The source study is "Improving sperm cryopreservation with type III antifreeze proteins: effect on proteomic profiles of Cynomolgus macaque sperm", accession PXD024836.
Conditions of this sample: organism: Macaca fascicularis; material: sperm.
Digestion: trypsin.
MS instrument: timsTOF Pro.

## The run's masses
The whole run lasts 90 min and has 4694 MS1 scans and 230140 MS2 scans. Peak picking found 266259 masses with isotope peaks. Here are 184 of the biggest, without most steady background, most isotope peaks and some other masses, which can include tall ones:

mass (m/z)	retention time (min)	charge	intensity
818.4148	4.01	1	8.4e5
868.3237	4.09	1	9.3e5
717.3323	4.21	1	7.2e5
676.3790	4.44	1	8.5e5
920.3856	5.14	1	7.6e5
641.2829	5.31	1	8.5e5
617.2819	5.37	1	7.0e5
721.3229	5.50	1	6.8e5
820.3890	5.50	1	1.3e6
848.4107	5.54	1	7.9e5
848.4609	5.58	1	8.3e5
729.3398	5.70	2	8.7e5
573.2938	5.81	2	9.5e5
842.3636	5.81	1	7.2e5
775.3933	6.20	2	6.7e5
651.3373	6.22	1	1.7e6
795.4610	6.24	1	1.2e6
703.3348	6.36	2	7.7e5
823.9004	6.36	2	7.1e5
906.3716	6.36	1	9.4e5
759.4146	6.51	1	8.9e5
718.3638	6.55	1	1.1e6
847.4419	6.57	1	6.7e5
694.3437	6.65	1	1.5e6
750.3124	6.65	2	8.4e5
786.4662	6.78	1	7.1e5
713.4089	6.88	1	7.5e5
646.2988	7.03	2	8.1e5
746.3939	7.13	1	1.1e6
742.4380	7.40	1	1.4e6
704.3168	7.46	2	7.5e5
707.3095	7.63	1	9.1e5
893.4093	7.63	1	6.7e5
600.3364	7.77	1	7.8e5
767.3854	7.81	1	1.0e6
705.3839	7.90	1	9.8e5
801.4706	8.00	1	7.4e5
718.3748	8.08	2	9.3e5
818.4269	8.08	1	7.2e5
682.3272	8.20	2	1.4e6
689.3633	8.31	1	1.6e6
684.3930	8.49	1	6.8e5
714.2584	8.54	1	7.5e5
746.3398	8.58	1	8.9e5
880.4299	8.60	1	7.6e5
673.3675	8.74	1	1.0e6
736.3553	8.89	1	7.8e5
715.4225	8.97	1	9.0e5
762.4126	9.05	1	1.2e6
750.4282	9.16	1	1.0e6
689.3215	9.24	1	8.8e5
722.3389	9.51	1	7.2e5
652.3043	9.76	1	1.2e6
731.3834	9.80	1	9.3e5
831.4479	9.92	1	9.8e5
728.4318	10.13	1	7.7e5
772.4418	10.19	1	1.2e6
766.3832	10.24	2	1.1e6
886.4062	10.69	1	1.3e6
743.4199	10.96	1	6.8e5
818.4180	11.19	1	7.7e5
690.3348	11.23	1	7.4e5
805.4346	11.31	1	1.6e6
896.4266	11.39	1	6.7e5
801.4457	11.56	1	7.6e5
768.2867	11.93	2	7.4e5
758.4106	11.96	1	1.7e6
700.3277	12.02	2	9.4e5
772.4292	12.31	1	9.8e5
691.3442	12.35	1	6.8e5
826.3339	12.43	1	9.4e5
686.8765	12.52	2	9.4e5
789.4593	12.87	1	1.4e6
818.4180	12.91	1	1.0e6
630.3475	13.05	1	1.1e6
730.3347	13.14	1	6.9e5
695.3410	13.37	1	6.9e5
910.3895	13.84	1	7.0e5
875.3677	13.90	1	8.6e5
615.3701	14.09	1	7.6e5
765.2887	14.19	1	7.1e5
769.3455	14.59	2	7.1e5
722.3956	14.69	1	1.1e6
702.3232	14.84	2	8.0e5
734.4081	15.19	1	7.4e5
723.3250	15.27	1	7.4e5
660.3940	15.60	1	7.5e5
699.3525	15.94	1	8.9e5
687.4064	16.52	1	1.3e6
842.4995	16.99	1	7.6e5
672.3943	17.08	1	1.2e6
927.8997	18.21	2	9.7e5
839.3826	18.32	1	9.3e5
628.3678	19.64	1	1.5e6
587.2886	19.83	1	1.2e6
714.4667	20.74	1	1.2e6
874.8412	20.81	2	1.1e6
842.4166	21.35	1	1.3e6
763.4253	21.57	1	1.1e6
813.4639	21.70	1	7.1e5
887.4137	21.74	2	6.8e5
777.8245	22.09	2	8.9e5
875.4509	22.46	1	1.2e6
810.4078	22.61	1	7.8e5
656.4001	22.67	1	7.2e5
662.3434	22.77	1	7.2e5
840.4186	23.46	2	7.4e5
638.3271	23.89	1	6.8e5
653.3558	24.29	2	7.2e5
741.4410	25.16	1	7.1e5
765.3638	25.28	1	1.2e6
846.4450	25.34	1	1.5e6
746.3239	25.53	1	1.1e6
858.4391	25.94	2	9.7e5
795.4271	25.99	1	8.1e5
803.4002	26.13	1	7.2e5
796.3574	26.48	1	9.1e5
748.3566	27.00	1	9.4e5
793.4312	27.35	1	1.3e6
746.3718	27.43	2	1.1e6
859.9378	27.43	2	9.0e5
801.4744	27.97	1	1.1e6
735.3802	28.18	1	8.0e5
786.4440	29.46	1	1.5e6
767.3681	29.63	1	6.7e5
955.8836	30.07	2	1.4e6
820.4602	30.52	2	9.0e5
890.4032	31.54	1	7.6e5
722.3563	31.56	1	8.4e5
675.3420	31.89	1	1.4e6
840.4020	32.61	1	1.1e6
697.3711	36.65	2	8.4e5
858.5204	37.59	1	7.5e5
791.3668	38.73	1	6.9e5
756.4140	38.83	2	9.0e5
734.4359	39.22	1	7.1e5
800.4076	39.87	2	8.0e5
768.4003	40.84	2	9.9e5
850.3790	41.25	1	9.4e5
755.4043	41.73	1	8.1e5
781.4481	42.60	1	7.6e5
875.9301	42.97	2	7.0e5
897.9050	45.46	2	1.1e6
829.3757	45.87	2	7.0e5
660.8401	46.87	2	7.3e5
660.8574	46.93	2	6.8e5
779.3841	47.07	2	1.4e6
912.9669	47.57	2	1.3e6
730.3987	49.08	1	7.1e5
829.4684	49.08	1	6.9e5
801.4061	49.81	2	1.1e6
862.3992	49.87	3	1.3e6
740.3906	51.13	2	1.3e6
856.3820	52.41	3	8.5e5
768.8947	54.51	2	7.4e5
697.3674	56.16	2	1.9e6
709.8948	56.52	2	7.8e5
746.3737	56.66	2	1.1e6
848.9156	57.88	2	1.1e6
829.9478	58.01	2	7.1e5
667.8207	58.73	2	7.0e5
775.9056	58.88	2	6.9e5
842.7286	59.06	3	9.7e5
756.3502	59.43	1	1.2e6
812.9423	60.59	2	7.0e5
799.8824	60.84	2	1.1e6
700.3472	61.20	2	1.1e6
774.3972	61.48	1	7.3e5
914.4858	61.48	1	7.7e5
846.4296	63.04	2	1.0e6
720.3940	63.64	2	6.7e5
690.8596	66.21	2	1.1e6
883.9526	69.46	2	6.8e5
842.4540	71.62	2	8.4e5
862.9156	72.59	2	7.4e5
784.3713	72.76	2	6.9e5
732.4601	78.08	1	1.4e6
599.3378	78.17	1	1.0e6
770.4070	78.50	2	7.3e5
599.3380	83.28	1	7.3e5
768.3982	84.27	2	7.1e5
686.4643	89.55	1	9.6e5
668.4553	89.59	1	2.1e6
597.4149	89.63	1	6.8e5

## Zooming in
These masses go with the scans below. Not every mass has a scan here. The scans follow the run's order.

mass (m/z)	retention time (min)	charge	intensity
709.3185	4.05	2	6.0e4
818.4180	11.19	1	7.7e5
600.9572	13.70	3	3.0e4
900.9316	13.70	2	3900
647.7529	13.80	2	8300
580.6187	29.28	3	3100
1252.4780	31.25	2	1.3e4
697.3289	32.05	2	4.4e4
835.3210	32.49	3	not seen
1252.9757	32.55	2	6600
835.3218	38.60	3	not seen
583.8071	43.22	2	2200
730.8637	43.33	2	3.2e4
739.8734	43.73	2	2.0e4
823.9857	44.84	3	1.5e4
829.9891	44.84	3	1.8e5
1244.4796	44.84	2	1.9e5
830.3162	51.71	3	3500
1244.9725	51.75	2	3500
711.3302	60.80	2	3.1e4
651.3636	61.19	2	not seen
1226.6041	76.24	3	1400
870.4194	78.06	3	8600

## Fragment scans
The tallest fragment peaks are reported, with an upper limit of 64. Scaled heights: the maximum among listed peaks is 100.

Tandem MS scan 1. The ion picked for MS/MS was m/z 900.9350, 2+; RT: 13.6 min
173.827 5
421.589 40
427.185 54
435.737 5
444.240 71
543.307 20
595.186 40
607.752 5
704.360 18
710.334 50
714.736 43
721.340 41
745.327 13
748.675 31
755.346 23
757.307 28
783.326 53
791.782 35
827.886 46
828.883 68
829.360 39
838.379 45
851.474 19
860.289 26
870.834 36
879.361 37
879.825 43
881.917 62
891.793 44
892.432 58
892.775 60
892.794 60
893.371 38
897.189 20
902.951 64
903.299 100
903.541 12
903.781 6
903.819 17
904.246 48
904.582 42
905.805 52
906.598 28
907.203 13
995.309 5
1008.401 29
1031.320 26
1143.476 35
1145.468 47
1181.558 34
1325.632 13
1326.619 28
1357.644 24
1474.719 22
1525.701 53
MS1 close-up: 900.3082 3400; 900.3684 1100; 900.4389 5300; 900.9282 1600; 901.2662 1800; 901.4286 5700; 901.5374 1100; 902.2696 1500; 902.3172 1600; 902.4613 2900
Sequence: KEAFGSTDDGHLVPAEK, very high, 99%
What each peak is: 444.240 (y4); 543.307 (y5); 1181.558 (y11); 1325.632 (y13); 721.340 (b7); 1008.401 (b10); 1145.468 (b11); 1357.644 (b13); 1525.701 (b15); 827.886 (b16++); 892.432 (p-NH3++)

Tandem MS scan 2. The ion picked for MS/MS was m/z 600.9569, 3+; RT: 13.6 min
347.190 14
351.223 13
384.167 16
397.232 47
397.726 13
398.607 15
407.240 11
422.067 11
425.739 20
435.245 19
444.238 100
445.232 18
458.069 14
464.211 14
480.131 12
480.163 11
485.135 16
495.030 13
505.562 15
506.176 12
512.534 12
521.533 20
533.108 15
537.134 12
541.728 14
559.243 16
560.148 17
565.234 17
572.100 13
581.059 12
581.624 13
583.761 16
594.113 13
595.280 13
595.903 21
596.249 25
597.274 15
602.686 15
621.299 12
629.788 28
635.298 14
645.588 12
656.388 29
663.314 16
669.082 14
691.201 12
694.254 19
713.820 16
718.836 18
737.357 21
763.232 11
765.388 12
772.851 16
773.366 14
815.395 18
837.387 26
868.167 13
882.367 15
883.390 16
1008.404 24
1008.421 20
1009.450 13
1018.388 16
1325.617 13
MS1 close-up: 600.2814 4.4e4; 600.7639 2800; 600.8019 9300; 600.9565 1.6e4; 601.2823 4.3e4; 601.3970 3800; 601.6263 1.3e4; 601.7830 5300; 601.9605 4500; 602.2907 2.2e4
Same neutral mass as scan 1, in a different charge state and at about the same time. Shared peaks include scan 1's b10, y4 and y13.
Sequence: KEAFGSTDDGHLVPAEK, high, 90%
What each peak is: 347.190 (y3); 444.238 (y4); 656.388 (y6); 397.232 (y7++); 425.739 (y8++); 1325.617 (y13); 663.314 (y13++); 1008.421 (b10); 629.788 (b12++); 718.836 (b14-H2O++); 595.280 (p-NH3+++); 407.240 (internal GHLV)

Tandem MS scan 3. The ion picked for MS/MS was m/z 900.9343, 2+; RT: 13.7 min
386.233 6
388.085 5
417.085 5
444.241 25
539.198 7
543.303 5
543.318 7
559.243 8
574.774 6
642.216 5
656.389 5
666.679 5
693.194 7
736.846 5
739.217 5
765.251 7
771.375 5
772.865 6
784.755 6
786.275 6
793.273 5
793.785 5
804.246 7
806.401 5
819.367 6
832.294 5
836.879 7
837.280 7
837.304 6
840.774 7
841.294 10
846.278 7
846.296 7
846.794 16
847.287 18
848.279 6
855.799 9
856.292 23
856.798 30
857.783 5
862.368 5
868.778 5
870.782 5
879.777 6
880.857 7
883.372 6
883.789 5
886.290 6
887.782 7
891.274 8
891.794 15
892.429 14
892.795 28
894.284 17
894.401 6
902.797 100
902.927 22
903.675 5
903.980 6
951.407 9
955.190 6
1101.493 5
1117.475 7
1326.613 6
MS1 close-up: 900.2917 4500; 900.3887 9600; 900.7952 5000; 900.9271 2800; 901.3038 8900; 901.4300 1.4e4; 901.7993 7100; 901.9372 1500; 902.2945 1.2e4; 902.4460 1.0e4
Sequence: KEAFGSTDDGHLVPAEK, high, 90%
What each peak is: 444.241 (y4); 543.318 (y5); 656.389 (y6); 736.846 (y14++); 836.879 (y16++); 951.407 (b9); 819.367 (b8-NH3); 892.429 (p-NH3++)

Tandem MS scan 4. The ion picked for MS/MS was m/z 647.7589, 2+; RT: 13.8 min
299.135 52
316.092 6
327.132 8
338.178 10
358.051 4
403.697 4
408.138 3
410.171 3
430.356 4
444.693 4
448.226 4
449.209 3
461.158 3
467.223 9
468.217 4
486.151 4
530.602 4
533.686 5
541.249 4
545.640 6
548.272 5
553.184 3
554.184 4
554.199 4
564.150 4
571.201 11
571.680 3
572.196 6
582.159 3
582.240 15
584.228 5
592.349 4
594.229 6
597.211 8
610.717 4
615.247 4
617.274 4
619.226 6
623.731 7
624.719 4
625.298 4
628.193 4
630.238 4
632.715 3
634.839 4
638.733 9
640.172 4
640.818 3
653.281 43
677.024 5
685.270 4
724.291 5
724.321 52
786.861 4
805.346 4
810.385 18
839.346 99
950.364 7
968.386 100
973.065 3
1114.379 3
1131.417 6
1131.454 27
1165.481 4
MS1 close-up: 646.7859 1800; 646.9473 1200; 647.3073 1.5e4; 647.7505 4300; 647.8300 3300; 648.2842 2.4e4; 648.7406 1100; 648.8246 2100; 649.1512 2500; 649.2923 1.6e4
Sequence: YYEDAADEYR, very high, 99%
What each peak is: 338.178 (y2); 467.223 (y3); 582.240 (y4); 653.281 (y5); 724.321 (y6); 839.346 (y7); 968.386 (y8); 1131.454 (y9); 327.132 (b2); 571.201 (b4); 449.209 (y3-H2O); 950.364 (y8-H2O); 553.184 (b4-H2O); 299.135 (a2); 408.138 (internal YED)

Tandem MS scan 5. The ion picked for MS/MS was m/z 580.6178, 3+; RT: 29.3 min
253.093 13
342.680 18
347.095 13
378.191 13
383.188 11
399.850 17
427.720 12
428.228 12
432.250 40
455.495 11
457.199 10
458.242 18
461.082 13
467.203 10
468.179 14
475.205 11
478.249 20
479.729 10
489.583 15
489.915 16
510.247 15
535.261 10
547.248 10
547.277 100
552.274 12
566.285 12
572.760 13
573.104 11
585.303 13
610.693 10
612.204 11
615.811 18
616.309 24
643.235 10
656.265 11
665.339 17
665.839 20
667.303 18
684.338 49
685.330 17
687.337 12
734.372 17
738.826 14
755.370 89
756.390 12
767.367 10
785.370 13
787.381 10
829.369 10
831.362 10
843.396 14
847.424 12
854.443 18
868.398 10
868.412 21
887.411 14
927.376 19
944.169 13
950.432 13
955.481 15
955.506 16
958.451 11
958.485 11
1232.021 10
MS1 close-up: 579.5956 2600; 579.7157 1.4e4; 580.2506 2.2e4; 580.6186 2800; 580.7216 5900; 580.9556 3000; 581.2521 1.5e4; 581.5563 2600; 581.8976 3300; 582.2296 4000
Sequence: AMAHVAGFTVAHDVSAR, very high, 99%
What each peak is: 432.250 (y4); 547.277 (y5); 684.338 (y6); 342.680 (y6++); 755.370 (y7); 378.191 (y7++); 854.443 (y8); 427.720 (y8++); 955.506 (y9); 478.249 (y9++); 615.811 (y12++); 665.339 (y13++); 489.583 (y14+++); 510.247 (b5); 785.370 (b8); 667.303 (y6-NH3); 767.367 (b8-H2O); 868.412 (b9-H2O); 253.093 (internal HD); 489.915 (y14+++ isotope); 616.309 (y12++ isotope); 665.839 (y13++ isotope)

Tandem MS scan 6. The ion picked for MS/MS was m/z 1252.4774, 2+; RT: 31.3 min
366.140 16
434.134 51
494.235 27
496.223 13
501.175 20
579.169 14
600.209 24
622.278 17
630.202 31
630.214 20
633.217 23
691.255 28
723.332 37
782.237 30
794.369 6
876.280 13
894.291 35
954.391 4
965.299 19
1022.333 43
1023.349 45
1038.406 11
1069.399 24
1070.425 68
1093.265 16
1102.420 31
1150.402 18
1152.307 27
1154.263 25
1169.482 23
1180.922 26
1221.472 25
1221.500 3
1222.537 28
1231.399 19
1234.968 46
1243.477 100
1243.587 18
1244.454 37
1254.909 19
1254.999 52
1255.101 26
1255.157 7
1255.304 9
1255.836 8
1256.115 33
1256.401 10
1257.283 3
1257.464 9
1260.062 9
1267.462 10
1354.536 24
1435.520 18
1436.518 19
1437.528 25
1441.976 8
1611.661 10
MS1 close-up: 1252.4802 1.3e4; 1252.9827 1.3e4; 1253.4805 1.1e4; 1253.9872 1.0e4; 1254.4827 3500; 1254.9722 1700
Sequence: NADMSEDMQQDAVDC(+57.02)ATQAM(+15.99)EK, high, 90%
What each peak is: 494.235 (y4); 622.278 (y5); 723.332 (y6); 794.369 (y7); 954.391 (y8); 1069.399 (y9); 1354.536 (y12); 1102.420 (y19++); 894.291 (b8); 1022.333 (b9); 1150.402 (b10); 1435.520 (b13); 1221.500 (y11-H2O); 1070.425 (y19-CH4SO++); 501.175 (b5-H2O); 630.214 (b6-H2O); 876.280 (b8-H2O); 1243.477 (p-H2O++); 1436.518 (b13 isotope); 1437.528 (b13 2nd isotope)

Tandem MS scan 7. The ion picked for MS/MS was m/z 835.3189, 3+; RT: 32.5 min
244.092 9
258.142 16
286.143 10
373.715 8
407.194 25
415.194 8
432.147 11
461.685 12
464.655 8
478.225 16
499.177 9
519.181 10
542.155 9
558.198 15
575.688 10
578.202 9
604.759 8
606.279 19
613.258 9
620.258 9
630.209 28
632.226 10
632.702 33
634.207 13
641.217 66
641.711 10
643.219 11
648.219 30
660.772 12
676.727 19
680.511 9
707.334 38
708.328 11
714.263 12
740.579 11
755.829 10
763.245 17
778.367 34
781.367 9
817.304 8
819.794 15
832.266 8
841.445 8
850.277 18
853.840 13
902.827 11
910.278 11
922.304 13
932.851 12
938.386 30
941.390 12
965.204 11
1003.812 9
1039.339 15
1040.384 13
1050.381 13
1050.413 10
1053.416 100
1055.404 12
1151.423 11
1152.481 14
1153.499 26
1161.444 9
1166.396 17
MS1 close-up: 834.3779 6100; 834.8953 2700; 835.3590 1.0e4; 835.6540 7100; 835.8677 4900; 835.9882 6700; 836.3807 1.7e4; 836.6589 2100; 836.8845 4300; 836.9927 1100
Sequence: NADMSEDM(+15.99)QQDAVDC(+57.02)ATQAMEK, very high, 99%
What each peak is: 407.194 (y3); 478.225 (y4); 606.279 (y5); 707.334 (y6); 778.367 (y7); 938.386 (y8); 1053.416 (y9); 1152.481 (y10); 432.147 (b4); 519.181 (b5); 648.219 (b6); 763.245 (b7); 910.278 (b8); 1166.396 (b10); 258.142 (y2-H2O); 660.772 (y12-H2O++); 1151.423 (y20-NH3++); 630.209 (b6-H2O)

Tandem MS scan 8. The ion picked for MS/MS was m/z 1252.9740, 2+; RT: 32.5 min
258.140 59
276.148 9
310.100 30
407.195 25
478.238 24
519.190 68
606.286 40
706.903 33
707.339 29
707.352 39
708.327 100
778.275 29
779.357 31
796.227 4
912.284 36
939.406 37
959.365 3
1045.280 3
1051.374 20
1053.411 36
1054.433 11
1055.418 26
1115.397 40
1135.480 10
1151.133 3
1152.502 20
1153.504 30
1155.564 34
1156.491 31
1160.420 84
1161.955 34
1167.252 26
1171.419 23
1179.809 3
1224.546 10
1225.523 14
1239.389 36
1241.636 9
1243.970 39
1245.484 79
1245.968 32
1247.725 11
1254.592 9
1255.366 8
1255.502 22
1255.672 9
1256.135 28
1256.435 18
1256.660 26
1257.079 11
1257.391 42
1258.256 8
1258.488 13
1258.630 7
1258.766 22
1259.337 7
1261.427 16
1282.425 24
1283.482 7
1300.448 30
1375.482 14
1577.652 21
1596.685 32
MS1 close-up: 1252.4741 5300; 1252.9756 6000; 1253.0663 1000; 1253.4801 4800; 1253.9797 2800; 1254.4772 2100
Against scan 7, this peptide measures about 1.00 Da heavier. Shared peaks include that scan's b5 and y3. Shifted by that mass: that scan's y6 to 708.327, y7 to 779.357, y8 to 939.406, y9 to 1054.433, y10 to 1153.504.
Sequence: NADMSEDM(+15.99)QQDAVDC(+57.02)ATQ(+0.98)AMEK, moderate, 70% or NADM(+15.99)SEDMQQDAVDC(+57.02)ATQ(+0.98)AMEK, very low, 10% or anything else, very low, 20%
Positional isomers that this scan does not fully resolve.
What each peak is (first sequence): 407.195 (y3); 478.238 (y4); 708.327 (y6); 779.357 (y7); 939.406 (y8); 1054.433 (y9); 1153.504 (y10); 1224.546 (y11); 1160.420 (y20++); 519.190 (b5); 258.140 (y2-H2O); 1135.480 (y10-H2O); 1577.652 (y14-H2O); 1243.970 (p-H2O++)

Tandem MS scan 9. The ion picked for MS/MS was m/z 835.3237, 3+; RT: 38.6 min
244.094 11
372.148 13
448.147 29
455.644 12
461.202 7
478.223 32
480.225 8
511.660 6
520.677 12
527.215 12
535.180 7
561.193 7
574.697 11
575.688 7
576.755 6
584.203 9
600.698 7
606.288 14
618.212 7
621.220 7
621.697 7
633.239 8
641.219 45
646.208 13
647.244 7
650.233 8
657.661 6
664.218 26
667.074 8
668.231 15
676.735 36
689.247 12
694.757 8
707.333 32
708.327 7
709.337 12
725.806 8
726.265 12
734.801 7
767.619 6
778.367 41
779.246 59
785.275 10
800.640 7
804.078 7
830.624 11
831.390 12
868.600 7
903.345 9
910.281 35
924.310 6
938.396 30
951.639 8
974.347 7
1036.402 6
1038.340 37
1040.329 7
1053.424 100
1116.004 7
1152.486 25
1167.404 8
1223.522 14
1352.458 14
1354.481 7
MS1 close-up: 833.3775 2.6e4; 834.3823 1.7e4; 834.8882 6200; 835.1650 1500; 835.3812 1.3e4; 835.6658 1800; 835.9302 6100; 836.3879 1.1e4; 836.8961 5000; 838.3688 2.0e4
Same precursor as scan 7, but 6 min later. A modification may sit on another residue here, which would move the fragments between the two sites. The peaks in common include scan 7's b8, y4, y5, y6, y7, y8, y9 and y10.
Sequence: NADM(+15.99)SEDMQQDAVDC(+57.02)ATQAMEK, very high, 99%
What each peak is: 478.223 (y4); 606.288 (y5); 707.333 (y6); 778.367 (y7); 938.396 (y8); 1053.424 (y9); 527.215 (y9++); 1152.486 (y10); 576.755 (y10++); 1223.522 (y11); 448.147 (b4); 535.180 (b5); 664.218 (b6); 779.246 (b7); 910.281 (b8); 1038.340 (b9); 1352.458 (b12); 461.202 (y4-NH3); 1036.402 (y9-NH3); 646.208 (b6-H2O); 974.347 (b9-CH4SO); 372.148 (internal QQD)

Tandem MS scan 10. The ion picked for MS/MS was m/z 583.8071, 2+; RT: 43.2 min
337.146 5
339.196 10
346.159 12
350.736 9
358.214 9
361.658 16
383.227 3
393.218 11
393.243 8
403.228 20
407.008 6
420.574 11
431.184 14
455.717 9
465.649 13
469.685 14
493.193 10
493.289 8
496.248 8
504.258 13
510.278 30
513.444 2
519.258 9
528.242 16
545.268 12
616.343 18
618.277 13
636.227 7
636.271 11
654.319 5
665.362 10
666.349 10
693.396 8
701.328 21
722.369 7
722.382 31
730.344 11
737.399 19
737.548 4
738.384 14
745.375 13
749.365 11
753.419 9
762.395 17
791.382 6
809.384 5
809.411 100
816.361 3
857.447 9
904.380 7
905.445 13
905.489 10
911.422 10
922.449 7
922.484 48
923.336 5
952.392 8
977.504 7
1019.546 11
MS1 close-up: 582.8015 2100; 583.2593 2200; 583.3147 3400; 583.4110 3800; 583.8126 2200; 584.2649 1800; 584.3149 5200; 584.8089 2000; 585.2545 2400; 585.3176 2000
Sequence: FPLSGYVEVR, very high, 99%
What each peak is: 403.228 (y3); 665.362 (y5); 722.382 (y6); 809.411 (y7); 922.484 (y8); 1019.546 (y9); 510.278 (y9++); 358.214 (b3)

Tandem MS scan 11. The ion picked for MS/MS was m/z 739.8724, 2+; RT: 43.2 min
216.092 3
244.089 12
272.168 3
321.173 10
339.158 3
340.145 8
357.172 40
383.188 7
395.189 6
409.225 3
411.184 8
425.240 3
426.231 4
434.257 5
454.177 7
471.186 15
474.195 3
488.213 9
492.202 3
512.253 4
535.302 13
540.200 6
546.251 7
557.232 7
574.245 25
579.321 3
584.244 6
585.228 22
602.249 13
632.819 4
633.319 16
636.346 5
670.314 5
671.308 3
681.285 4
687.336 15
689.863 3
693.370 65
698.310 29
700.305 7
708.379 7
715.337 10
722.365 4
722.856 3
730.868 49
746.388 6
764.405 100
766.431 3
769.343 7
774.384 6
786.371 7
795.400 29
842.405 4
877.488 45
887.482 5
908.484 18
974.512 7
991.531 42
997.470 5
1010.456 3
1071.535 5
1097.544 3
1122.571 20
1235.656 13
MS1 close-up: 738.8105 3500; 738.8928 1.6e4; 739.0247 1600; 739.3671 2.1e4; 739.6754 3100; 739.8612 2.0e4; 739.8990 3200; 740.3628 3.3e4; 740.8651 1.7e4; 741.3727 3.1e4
Sequence: QDLMNIAGTTLSSK, very high, 99%
What each peak is: 321.173 (y3); 434.257 (y4); 535.302 (y5); 636.346 (y6); 693.370 (y7); 764.405 (y8); 877.488 (y9); 991.531 (y10); 1122.571 (y11); 1235.656 (y12); 244.089 (b2); 357.172 (b3); 488.213 (b4); 602.249 (b5); 715.337 (b6); 786.371 (b7); 746.388 (y8-H2O); 974.512 (y10-NH3); 339.158 (b3-H2O); 340.145 (b3-NH3); 471.186 (b4-NH3); 584.244 (b5-H2O); 585.228 (b5-NH3); 698.310 (b6-NH3); 769.343 (b7-NH3); 216.092 (a2); 687.336 (a6); 730.868 (p-H2O++); 474.195 (internal DLMN)

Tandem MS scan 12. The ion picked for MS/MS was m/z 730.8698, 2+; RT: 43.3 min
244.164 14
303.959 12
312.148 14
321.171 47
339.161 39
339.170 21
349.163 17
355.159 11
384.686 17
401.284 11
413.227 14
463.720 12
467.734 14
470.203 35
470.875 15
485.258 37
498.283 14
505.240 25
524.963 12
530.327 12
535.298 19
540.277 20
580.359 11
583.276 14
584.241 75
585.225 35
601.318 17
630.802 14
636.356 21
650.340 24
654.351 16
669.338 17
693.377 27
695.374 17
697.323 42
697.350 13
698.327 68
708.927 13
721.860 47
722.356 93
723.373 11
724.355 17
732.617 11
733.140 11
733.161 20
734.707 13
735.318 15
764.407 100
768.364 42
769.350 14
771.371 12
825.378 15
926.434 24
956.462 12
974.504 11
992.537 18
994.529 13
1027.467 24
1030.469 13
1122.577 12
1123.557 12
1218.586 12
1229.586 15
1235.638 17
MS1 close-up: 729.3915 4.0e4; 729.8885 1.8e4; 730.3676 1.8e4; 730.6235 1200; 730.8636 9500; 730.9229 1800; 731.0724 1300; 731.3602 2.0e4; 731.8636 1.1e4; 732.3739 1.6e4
Against scan 11, the neutral mass is about 18.01 Da lighter. Recurring here: scan 11's y3, y5, y6, y7, y8, y11 and y12. Moved by the same mass: scan 11's b3 to 339.170, b4 to 470.203, b5 to 584.241, b6 to 697.323, b7 to 768.364.
Sequence: QD(-18.01)LMNIAGTTLSSK, high, 85% or anything else, very low, 15%
What each peak is: 321.171 (y3); 535.298 (y5); 636.356 (y6); 693.377 (y7); 764.407 (y8); 1122.577 (y11); 1235.638 (y12); 339.170 (b3); 470.203 (b4); 584.241 (b5); 697.323 (b6); 768.364 (b7); 825.378 (b8); 926.434 (b9); 1027.467 (b10); 974.504 (y10-NH3); 1123.557 (b11-NH3); 669.338 (a6); 721.860 (p-H2O++); 722.356 (p-NH3++)

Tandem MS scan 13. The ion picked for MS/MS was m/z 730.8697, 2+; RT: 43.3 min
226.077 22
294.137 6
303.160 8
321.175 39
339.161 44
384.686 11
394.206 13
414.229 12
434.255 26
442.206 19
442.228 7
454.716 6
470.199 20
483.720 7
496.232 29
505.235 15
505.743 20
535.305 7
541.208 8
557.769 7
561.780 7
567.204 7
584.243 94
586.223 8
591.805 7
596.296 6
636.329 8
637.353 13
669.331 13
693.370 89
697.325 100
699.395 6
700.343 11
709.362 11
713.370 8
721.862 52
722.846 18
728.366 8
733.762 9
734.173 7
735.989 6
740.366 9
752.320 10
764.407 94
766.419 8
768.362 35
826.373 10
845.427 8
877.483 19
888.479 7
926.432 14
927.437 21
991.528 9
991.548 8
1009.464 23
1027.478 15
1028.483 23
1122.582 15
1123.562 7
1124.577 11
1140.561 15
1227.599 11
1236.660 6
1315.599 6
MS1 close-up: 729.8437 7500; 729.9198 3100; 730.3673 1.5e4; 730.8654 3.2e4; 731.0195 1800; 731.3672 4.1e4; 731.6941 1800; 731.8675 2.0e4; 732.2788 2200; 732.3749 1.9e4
Same precursor as scan 12 and at about the same time. The peaks in common include that scan's b7, b9, b10, y3, y5, y7, y8 and y11.
Sequence: QD(-18.01)LMNIAGTTLSSK, moderate, 80% or D(-18.01)QLMNIAGTTLSSK, very low, 5% or anything else, very low, 15%
The order of two neighbouring residues is in doubt.
What each peak is (first sequence): 321.175 (y3); 434.255 (y4); 535.305 (y5); 693.370 (y7); 764.407 (y8); 877.483 (y9); 991.528 (y10); 1122.582 (y11); 226.077 (b2); 339.161 (b3); 470.199 (b4); 584.243 (b5); 697.325 (b6); 768.362 (b7); 926.432 (b9); 1027.478 (b10); 1140.561 (b11); 1227.599 (b12); 303.160 (y3-H2O); 1009.464 (b10-H2O); 442.206 (a4); 669.331 (a6); 740.366 (a7); 721.862 (p-H2O++)

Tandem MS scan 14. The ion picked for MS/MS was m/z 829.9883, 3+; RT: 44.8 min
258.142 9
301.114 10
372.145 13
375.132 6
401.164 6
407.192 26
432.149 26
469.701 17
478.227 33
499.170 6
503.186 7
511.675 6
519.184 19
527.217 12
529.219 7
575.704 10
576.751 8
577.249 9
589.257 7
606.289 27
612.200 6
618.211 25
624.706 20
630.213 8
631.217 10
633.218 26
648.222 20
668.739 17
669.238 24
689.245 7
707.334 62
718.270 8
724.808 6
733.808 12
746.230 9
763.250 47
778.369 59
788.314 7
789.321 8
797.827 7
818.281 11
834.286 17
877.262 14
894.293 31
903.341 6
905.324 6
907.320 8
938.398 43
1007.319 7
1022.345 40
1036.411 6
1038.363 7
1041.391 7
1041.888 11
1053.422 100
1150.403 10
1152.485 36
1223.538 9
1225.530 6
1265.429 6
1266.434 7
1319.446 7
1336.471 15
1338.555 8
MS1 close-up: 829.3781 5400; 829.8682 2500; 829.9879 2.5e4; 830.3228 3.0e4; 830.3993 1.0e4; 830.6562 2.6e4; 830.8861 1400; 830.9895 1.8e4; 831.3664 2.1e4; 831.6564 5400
Compared with scan 7, the neutral mass is about 15.99 Da lighter. Shared peaks include that scan's y3, y4, y5, y6, y7, y8, y9 and y10. Shifted by that mass: that scan's b8 to 894.293, b10 to 1150.403.
Sequence: NADMSEDMQQDAVDC(+57.02)ATQAMEK, very high, 99%
What each peak is: 407.192 (y3); 478.227 (y4); 606.289 (y5); 707.334 (y6); 778.369 (y7); 938.398 (y8); 469.701 (y8++); 1053.422 (y9); 527.217 (y9++); 1152.485 (y10); 576.751 (y10++); 1223.538 (y11); 1338.555 (y12); 733.808 (y13++); 797.827 (y14++); 301.114 (b3); 432.149 (b4); 519.184 (b5); 648.222 (b6); 763.250 (b7); 894.293 (b8); 1022.345 (b9); 1150.403 (b10); 1265.429 (b11); 1336.471 (b12); 258.142 (y2-H2O); 589.257 (y5-NH3); 1036.411 (y9-NH3); 724.808 (y13-H2O++); 789.321 (y14-NH3++); 630.213 (b6-H2O); 746.230 (b7-NH3); 877.262 (b8-NH3); 1319.446 (b12-NH3); 372.145 (internal QQD); 375.132 (internal DMQ); 401.164 (internal DAVD); 503.186 (internal DMQQ); 577.249 (y10++ isotope); 1266.434 (b11 isotope)

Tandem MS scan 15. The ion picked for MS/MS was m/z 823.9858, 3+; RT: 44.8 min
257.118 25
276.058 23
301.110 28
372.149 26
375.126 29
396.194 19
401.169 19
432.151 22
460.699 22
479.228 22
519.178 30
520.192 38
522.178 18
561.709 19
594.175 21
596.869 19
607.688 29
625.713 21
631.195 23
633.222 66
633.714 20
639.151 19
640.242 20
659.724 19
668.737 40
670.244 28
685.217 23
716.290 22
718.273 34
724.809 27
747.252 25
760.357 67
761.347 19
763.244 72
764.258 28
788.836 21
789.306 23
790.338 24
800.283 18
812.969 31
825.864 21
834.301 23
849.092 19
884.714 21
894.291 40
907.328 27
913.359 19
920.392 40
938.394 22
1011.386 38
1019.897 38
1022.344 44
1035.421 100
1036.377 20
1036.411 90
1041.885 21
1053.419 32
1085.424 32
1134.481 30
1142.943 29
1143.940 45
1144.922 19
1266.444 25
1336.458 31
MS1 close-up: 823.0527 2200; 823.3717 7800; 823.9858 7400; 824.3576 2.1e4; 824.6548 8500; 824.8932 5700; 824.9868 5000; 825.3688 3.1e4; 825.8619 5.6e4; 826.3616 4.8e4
Sequence: not identified

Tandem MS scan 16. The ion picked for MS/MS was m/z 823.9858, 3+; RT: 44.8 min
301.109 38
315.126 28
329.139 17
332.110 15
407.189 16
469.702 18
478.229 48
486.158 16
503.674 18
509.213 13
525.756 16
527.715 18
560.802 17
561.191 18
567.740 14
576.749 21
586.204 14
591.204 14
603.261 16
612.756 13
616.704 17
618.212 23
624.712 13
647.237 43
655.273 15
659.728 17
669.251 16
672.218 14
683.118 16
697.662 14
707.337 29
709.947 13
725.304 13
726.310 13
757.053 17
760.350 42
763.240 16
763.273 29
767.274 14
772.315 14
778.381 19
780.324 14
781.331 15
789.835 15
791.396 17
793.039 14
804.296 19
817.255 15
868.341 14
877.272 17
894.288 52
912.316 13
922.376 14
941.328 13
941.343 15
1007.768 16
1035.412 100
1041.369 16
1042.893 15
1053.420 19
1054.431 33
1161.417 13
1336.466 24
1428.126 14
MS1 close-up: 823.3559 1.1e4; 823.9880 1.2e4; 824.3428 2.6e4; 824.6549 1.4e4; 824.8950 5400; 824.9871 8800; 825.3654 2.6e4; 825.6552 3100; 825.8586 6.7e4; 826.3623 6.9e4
Sequence: NADMSEDMQQDAVD(-18.01)C(+57.02)ATQAMEK, very low, 30% or NADMSEDMQQD(-18.01)AVDC(+57.02)ATQAMEK, very low, 5% or anything else, moderate, 65%
Positional isomers that this scan does not fully resolve.
What each peak is (first sequence): 407.189 (y3); 478.229 (y4); 707.337 (y6); 469.702 (y8++); 1035.412 (y9); 567.740 (y10++); 603.261 (y11++); 301.109 (b3); 894.288 (b8); 1336.466 (b12); 780.324 (y14-NH3++); 315.126 (internal QDA)

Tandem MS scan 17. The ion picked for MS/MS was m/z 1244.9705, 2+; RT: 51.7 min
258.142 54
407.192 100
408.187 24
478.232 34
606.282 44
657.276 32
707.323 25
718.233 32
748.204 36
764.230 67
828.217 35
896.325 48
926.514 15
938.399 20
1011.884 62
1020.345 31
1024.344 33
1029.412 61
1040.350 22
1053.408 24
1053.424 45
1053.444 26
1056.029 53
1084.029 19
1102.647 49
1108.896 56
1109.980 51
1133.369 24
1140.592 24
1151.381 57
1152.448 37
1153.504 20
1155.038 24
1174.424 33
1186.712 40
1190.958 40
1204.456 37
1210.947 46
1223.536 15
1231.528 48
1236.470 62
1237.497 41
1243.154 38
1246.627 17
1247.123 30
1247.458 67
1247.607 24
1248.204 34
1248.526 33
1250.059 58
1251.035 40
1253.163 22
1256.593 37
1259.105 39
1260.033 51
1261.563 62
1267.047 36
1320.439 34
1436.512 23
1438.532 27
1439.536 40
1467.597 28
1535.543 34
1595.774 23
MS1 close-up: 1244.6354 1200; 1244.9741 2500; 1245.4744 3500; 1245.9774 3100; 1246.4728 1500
Compared with scan 14, this peptide measures about 0.98 Da heavier. The peaks in common include that scan's y3, y4, y5, y6, y8, y9 and y11. Moved by the same mass: scan 14's b7 to 764.230, b10 to 1151.381.
Sequence: N(+0.98)ADMSEDMQQDAVDC(+57.02)ATQAMEK, low, 50% or NADMSEDMQQ(+0.98)DAVDC(+57.02)ATQAMEK, very low, 35% or anything else, very low, 15%
Positional isomers that this scan does not fully resolve.
What each peak is (first sequence): 407.192 (y3); 478.232 (y4); 606.282 (y5); 707.323 (y6); 938.399 (y8); 1053.424 (y9); 1223.536 (y11); 764.230 (b7); 1151.381 (b10); 1436.512 (b13); 258.142 (y2-H2O); 1133.369 (b10-H2O); 1320.439 (b12-NH3); 1236.470 (p-NH3++)

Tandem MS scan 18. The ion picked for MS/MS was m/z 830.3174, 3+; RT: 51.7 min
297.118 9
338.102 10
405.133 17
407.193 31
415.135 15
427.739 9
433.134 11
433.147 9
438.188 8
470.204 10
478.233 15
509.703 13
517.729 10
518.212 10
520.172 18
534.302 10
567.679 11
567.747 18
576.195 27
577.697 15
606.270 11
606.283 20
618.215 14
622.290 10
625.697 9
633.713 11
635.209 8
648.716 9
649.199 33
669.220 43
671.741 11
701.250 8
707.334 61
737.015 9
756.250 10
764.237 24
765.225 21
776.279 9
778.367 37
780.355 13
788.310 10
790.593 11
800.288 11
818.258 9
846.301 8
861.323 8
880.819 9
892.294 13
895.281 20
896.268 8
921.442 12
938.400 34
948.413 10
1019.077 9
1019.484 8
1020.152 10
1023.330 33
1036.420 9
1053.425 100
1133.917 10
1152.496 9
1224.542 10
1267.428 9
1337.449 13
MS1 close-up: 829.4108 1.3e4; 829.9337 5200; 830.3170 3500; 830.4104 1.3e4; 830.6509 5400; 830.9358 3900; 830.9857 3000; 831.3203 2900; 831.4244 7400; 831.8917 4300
Relative to scan 14, the neutral mass is about 0.99 Da heavier. Shared peaks include scan 14's y3, y4, y5, y6, y7, y8, y9 and y10. Moved by the same mass: that scan's b4 to 433.134, b5 to 520.172, b6 to 649.199, b7 to 764.237, b8 to 895.281.
Sequence: N(+0.98)ADMSEDMQQDAVDC(+57.02)ATQAMEK, high, 95%
What each peak is: 407.193 (y3); 478.233 (y4); 606.283 (y5); 707.334 (y6); 778.367 (y7); 938.400 (y8); 1053.425 (y9); 1152.496 (y10); 433.134 (b4); 520.172 (b5); 649.199 (b6); 764.237 (b7); 895.281 (b8); 1023.330 (b9); 1337.449 (b12); 518.212 (y9-H2O++); 567.747 (y10-H2O++)

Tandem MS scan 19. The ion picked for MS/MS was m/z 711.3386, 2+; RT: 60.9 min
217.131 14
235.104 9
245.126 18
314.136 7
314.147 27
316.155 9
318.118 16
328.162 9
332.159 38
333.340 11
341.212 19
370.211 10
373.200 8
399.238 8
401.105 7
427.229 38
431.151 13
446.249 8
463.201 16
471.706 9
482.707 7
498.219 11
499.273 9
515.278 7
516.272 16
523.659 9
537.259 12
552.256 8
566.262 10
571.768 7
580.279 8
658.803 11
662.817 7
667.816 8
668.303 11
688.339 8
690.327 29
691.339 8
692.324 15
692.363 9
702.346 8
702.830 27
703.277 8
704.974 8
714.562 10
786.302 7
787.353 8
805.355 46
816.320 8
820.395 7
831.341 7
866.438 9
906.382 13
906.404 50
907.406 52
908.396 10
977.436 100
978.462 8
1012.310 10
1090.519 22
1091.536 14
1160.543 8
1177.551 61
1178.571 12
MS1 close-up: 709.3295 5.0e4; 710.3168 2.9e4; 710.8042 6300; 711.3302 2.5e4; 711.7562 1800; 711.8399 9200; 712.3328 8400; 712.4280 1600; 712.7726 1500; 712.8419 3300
Sequence: ISPDYRNMIGQGA, high, 90%
What each peak is: 332.159 (y4); 690.327 (y7); 977.436 (b8); 1090.519 (b9); 314.147 (y4-H2O); 537.259 (b9-NH3++); 702.346 (p-H2O++); 702.830 (p-NH3++); 515.278 (internal RNMI)

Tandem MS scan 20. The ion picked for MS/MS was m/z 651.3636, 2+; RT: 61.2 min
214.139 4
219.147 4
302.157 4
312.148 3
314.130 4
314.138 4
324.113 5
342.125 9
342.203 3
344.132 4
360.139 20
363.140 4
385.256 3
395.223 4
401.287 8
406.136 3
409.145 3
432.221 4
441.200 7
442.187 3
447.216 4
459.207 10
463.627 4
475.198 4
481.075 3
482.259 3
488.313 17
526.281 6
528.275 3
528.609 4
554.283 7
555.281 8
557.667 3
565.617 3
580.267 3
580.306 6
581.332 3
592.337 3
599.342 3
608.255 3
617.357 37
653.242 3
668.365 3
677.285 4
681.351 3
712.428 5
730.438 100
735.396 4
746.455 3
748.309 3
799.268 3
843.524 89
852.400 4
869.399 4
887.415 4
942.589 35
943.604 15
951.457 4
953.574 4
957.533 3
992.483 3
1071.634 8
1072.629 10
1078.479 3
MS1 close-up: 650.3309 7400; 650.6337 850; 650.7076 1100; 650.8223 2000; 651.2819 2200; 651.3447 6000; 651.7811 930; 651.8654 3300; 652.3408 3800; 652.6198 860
Sequence: ETEVILESILR, very high, 99%
What each peak is: 401.287 (y3); 488.313 (y4); 617.357 (y5); 730.438 (y6); 843.524 (y7); 942.589 (y8); 1071.634 (y9); 360.139 (b3); 459.207 (b4); 599.342 (y5-H2O); 712.428 (y6-H2O); 342.125 (b3-H2O); 441.200 (b4-H2O); 554.283 (b5-H2O); 342.203 (internal EVI); 1072.629 (y9 isotope)

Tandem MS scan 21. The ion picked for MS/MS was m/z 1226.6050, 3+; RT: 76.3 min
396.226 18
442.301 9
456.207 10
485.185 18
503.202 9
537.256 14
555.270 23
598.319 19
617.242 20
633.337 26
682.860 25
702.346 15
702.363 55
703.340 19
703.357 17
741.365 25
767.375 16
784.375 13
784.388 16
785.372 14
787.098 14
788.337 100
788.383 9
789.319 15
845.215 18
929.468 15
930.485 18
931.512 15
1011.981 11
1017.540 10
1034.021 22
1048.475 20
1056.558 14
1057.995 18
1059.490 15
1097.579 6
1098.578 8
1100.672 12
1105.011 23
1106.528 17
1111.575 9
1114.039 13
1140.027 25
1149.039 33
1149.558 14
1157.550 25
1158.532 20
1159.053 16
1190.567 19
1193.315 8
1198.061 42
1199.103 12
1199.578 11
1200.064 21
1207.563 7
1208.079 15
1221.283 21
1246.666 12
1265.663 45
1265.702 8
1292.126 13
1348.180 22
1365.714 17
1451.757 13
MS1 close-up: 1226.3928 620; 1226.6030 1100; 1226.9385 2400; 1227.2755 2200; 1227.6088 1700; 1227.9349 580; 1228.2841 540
Sequence: GDTPASSTAPTEAAQIISAAGDTLSVPAPAVQPEESLK, low, 60% or anything else, low, 40%
What each peak is: 702.363 (y6); 1097.579 (y10); 1265.663 (y12); 633.337 (y12++); 1451.757 (y14); 1034.021 (y21++); 1246.666 (y25++); 788.337 (b9); 1098.578 (y10 isotope)

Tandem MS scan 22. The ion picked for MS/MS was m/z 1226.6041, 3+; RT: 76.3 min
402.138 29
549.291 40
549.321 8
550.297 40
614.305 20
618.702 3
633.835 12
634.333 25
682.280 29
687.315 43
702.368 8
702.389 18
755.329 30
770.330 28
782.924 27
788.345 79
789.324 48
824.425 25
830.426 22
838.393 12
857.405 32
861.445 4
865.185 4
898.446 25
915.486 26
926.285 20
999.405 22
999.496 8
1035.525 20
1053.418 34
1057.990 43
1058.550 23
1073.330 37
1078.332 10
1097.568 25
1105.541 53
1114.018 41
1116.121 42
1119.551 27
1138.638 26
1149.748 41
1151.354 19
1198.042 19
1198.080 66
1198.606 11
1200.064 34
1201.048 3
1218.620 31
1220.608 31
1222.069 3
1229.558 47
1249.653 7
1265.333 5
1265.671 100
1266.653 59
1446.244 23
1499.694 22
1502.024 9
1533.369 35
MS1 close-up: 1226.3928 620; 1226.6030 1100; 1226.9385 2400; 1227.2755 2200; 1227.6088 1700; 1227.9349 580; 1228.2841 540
Sequence: GDTPASSTAPTEAAQIISAAGDTLSVPAPAVQPEESLK, low, 60% or anything else, low, 40%
What each peak is: 702.368 (y6); 830.426 (y7); 1097.568 (y10); 549.291 (y10++); 1265.671 (y12); 782.924 (y15++); 788.345 (b9); 770.330 (b9-H2O); 1220.608 (p-H2O+++)

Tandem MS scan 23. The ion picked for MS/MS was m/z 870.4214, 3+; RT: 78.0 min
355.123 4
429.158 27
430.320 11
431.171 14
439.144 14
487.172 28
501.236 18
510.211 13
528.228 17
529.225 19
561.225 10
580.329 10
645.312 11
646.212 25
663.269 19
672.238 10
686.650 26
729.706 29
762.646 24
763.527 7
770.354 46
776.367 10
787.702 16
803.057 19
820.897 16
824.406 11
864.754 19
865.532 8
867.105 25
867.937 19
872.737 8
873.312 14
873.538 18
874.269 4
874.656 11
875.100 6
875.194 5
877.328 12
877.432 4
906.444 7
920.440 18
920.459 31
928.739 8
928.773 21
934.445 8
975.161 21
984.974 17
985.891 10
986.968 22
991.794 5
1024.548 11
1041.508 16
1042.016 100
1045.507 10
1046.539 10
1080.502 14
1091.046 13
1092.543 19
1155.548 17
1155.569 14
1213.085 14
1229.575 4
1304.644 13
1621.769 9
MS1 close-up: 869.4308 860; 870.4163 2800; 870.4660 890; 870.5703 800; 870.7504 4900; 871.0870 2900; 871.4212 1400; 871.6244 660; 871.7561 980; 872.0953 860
Sequence: SPDEVLESIYGLMEGKDPATTGATK, high, 90%
What each peak is: 1046.539 (y11); 920.459 (y18++); 984.974 (y19++); 1041.508 (y20++); 1091.046 (y21++); 1155.569 (y22++); 1213.085 (y23++); 429.158 (b4); 528.228 (b5); 770.354 (b7); 1621.769 (y16-H2O); 867.937 (y17-H2O++); 510.211 (b5-H2O); 864.754 (p-NH3+++)

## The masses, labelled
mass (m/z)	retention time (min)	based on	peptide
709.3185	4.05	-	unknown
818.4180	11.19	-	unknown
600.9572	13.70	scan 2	KEAFGSTDDGHLVPAEK
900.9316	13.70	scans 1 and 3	KEAFGSTDDGHLVPAEK
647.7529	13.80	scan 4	YYEDAADEYR
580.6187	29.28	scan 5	AMAHVAGFTVAHDVSAR
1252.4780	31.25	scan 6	NADMSEDMQQDAVDC(+57.02)ATQAM(+15.99)EK
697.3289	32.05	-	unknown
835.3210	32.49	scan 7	NADMSEDM(+15.99)QQDAVDC(+57.02)ATQAMEK
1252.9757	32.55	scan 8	NADMSEDM(+15.99)QQDAVDC(+57.02)ATQ(+0.98)AMEK (uncertain)
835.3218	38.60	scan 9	NADM(+15.99)SEDMQQDAVDC(+57.02)ATQAMEK
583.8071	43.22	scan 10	FPLSGYVEVR
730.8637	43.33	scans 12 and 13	QD(-18.01)LMNIAGTTLSSK
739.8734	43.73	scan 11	QDLMNIAGTTLSSK
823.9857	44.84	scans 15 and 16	NADMSEDMQQDAVD(-18.01)C(+57.02)ATQAMEK (only a guess)
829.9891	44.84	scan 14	NADMSEDMQQDAVDC(+57.02)ATQAMEK
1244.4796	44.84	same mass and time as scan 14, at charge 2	NADMSEDMQQDAVDC(+57.02)ATQAMEK
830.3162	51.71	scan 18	N(+0.98)ADMSEDMQQDAVDC(+57.02)ATQAMEK
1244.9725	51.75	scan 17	N(+0.98)ADMSEDMQQDAVDC(+57.02)ATQAMEK (site uncertain)
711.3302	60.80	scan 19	ISPDYRNMIGQGA
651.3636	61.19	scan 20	ETEVILESILR
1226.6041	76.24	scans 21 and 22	GDTPASSTAPTEAAQIISAAGDTLSVPAPAVQPEESLK (uncertain)
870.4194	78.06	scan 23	SPDEVLESIYGLMEGKDPATTGATK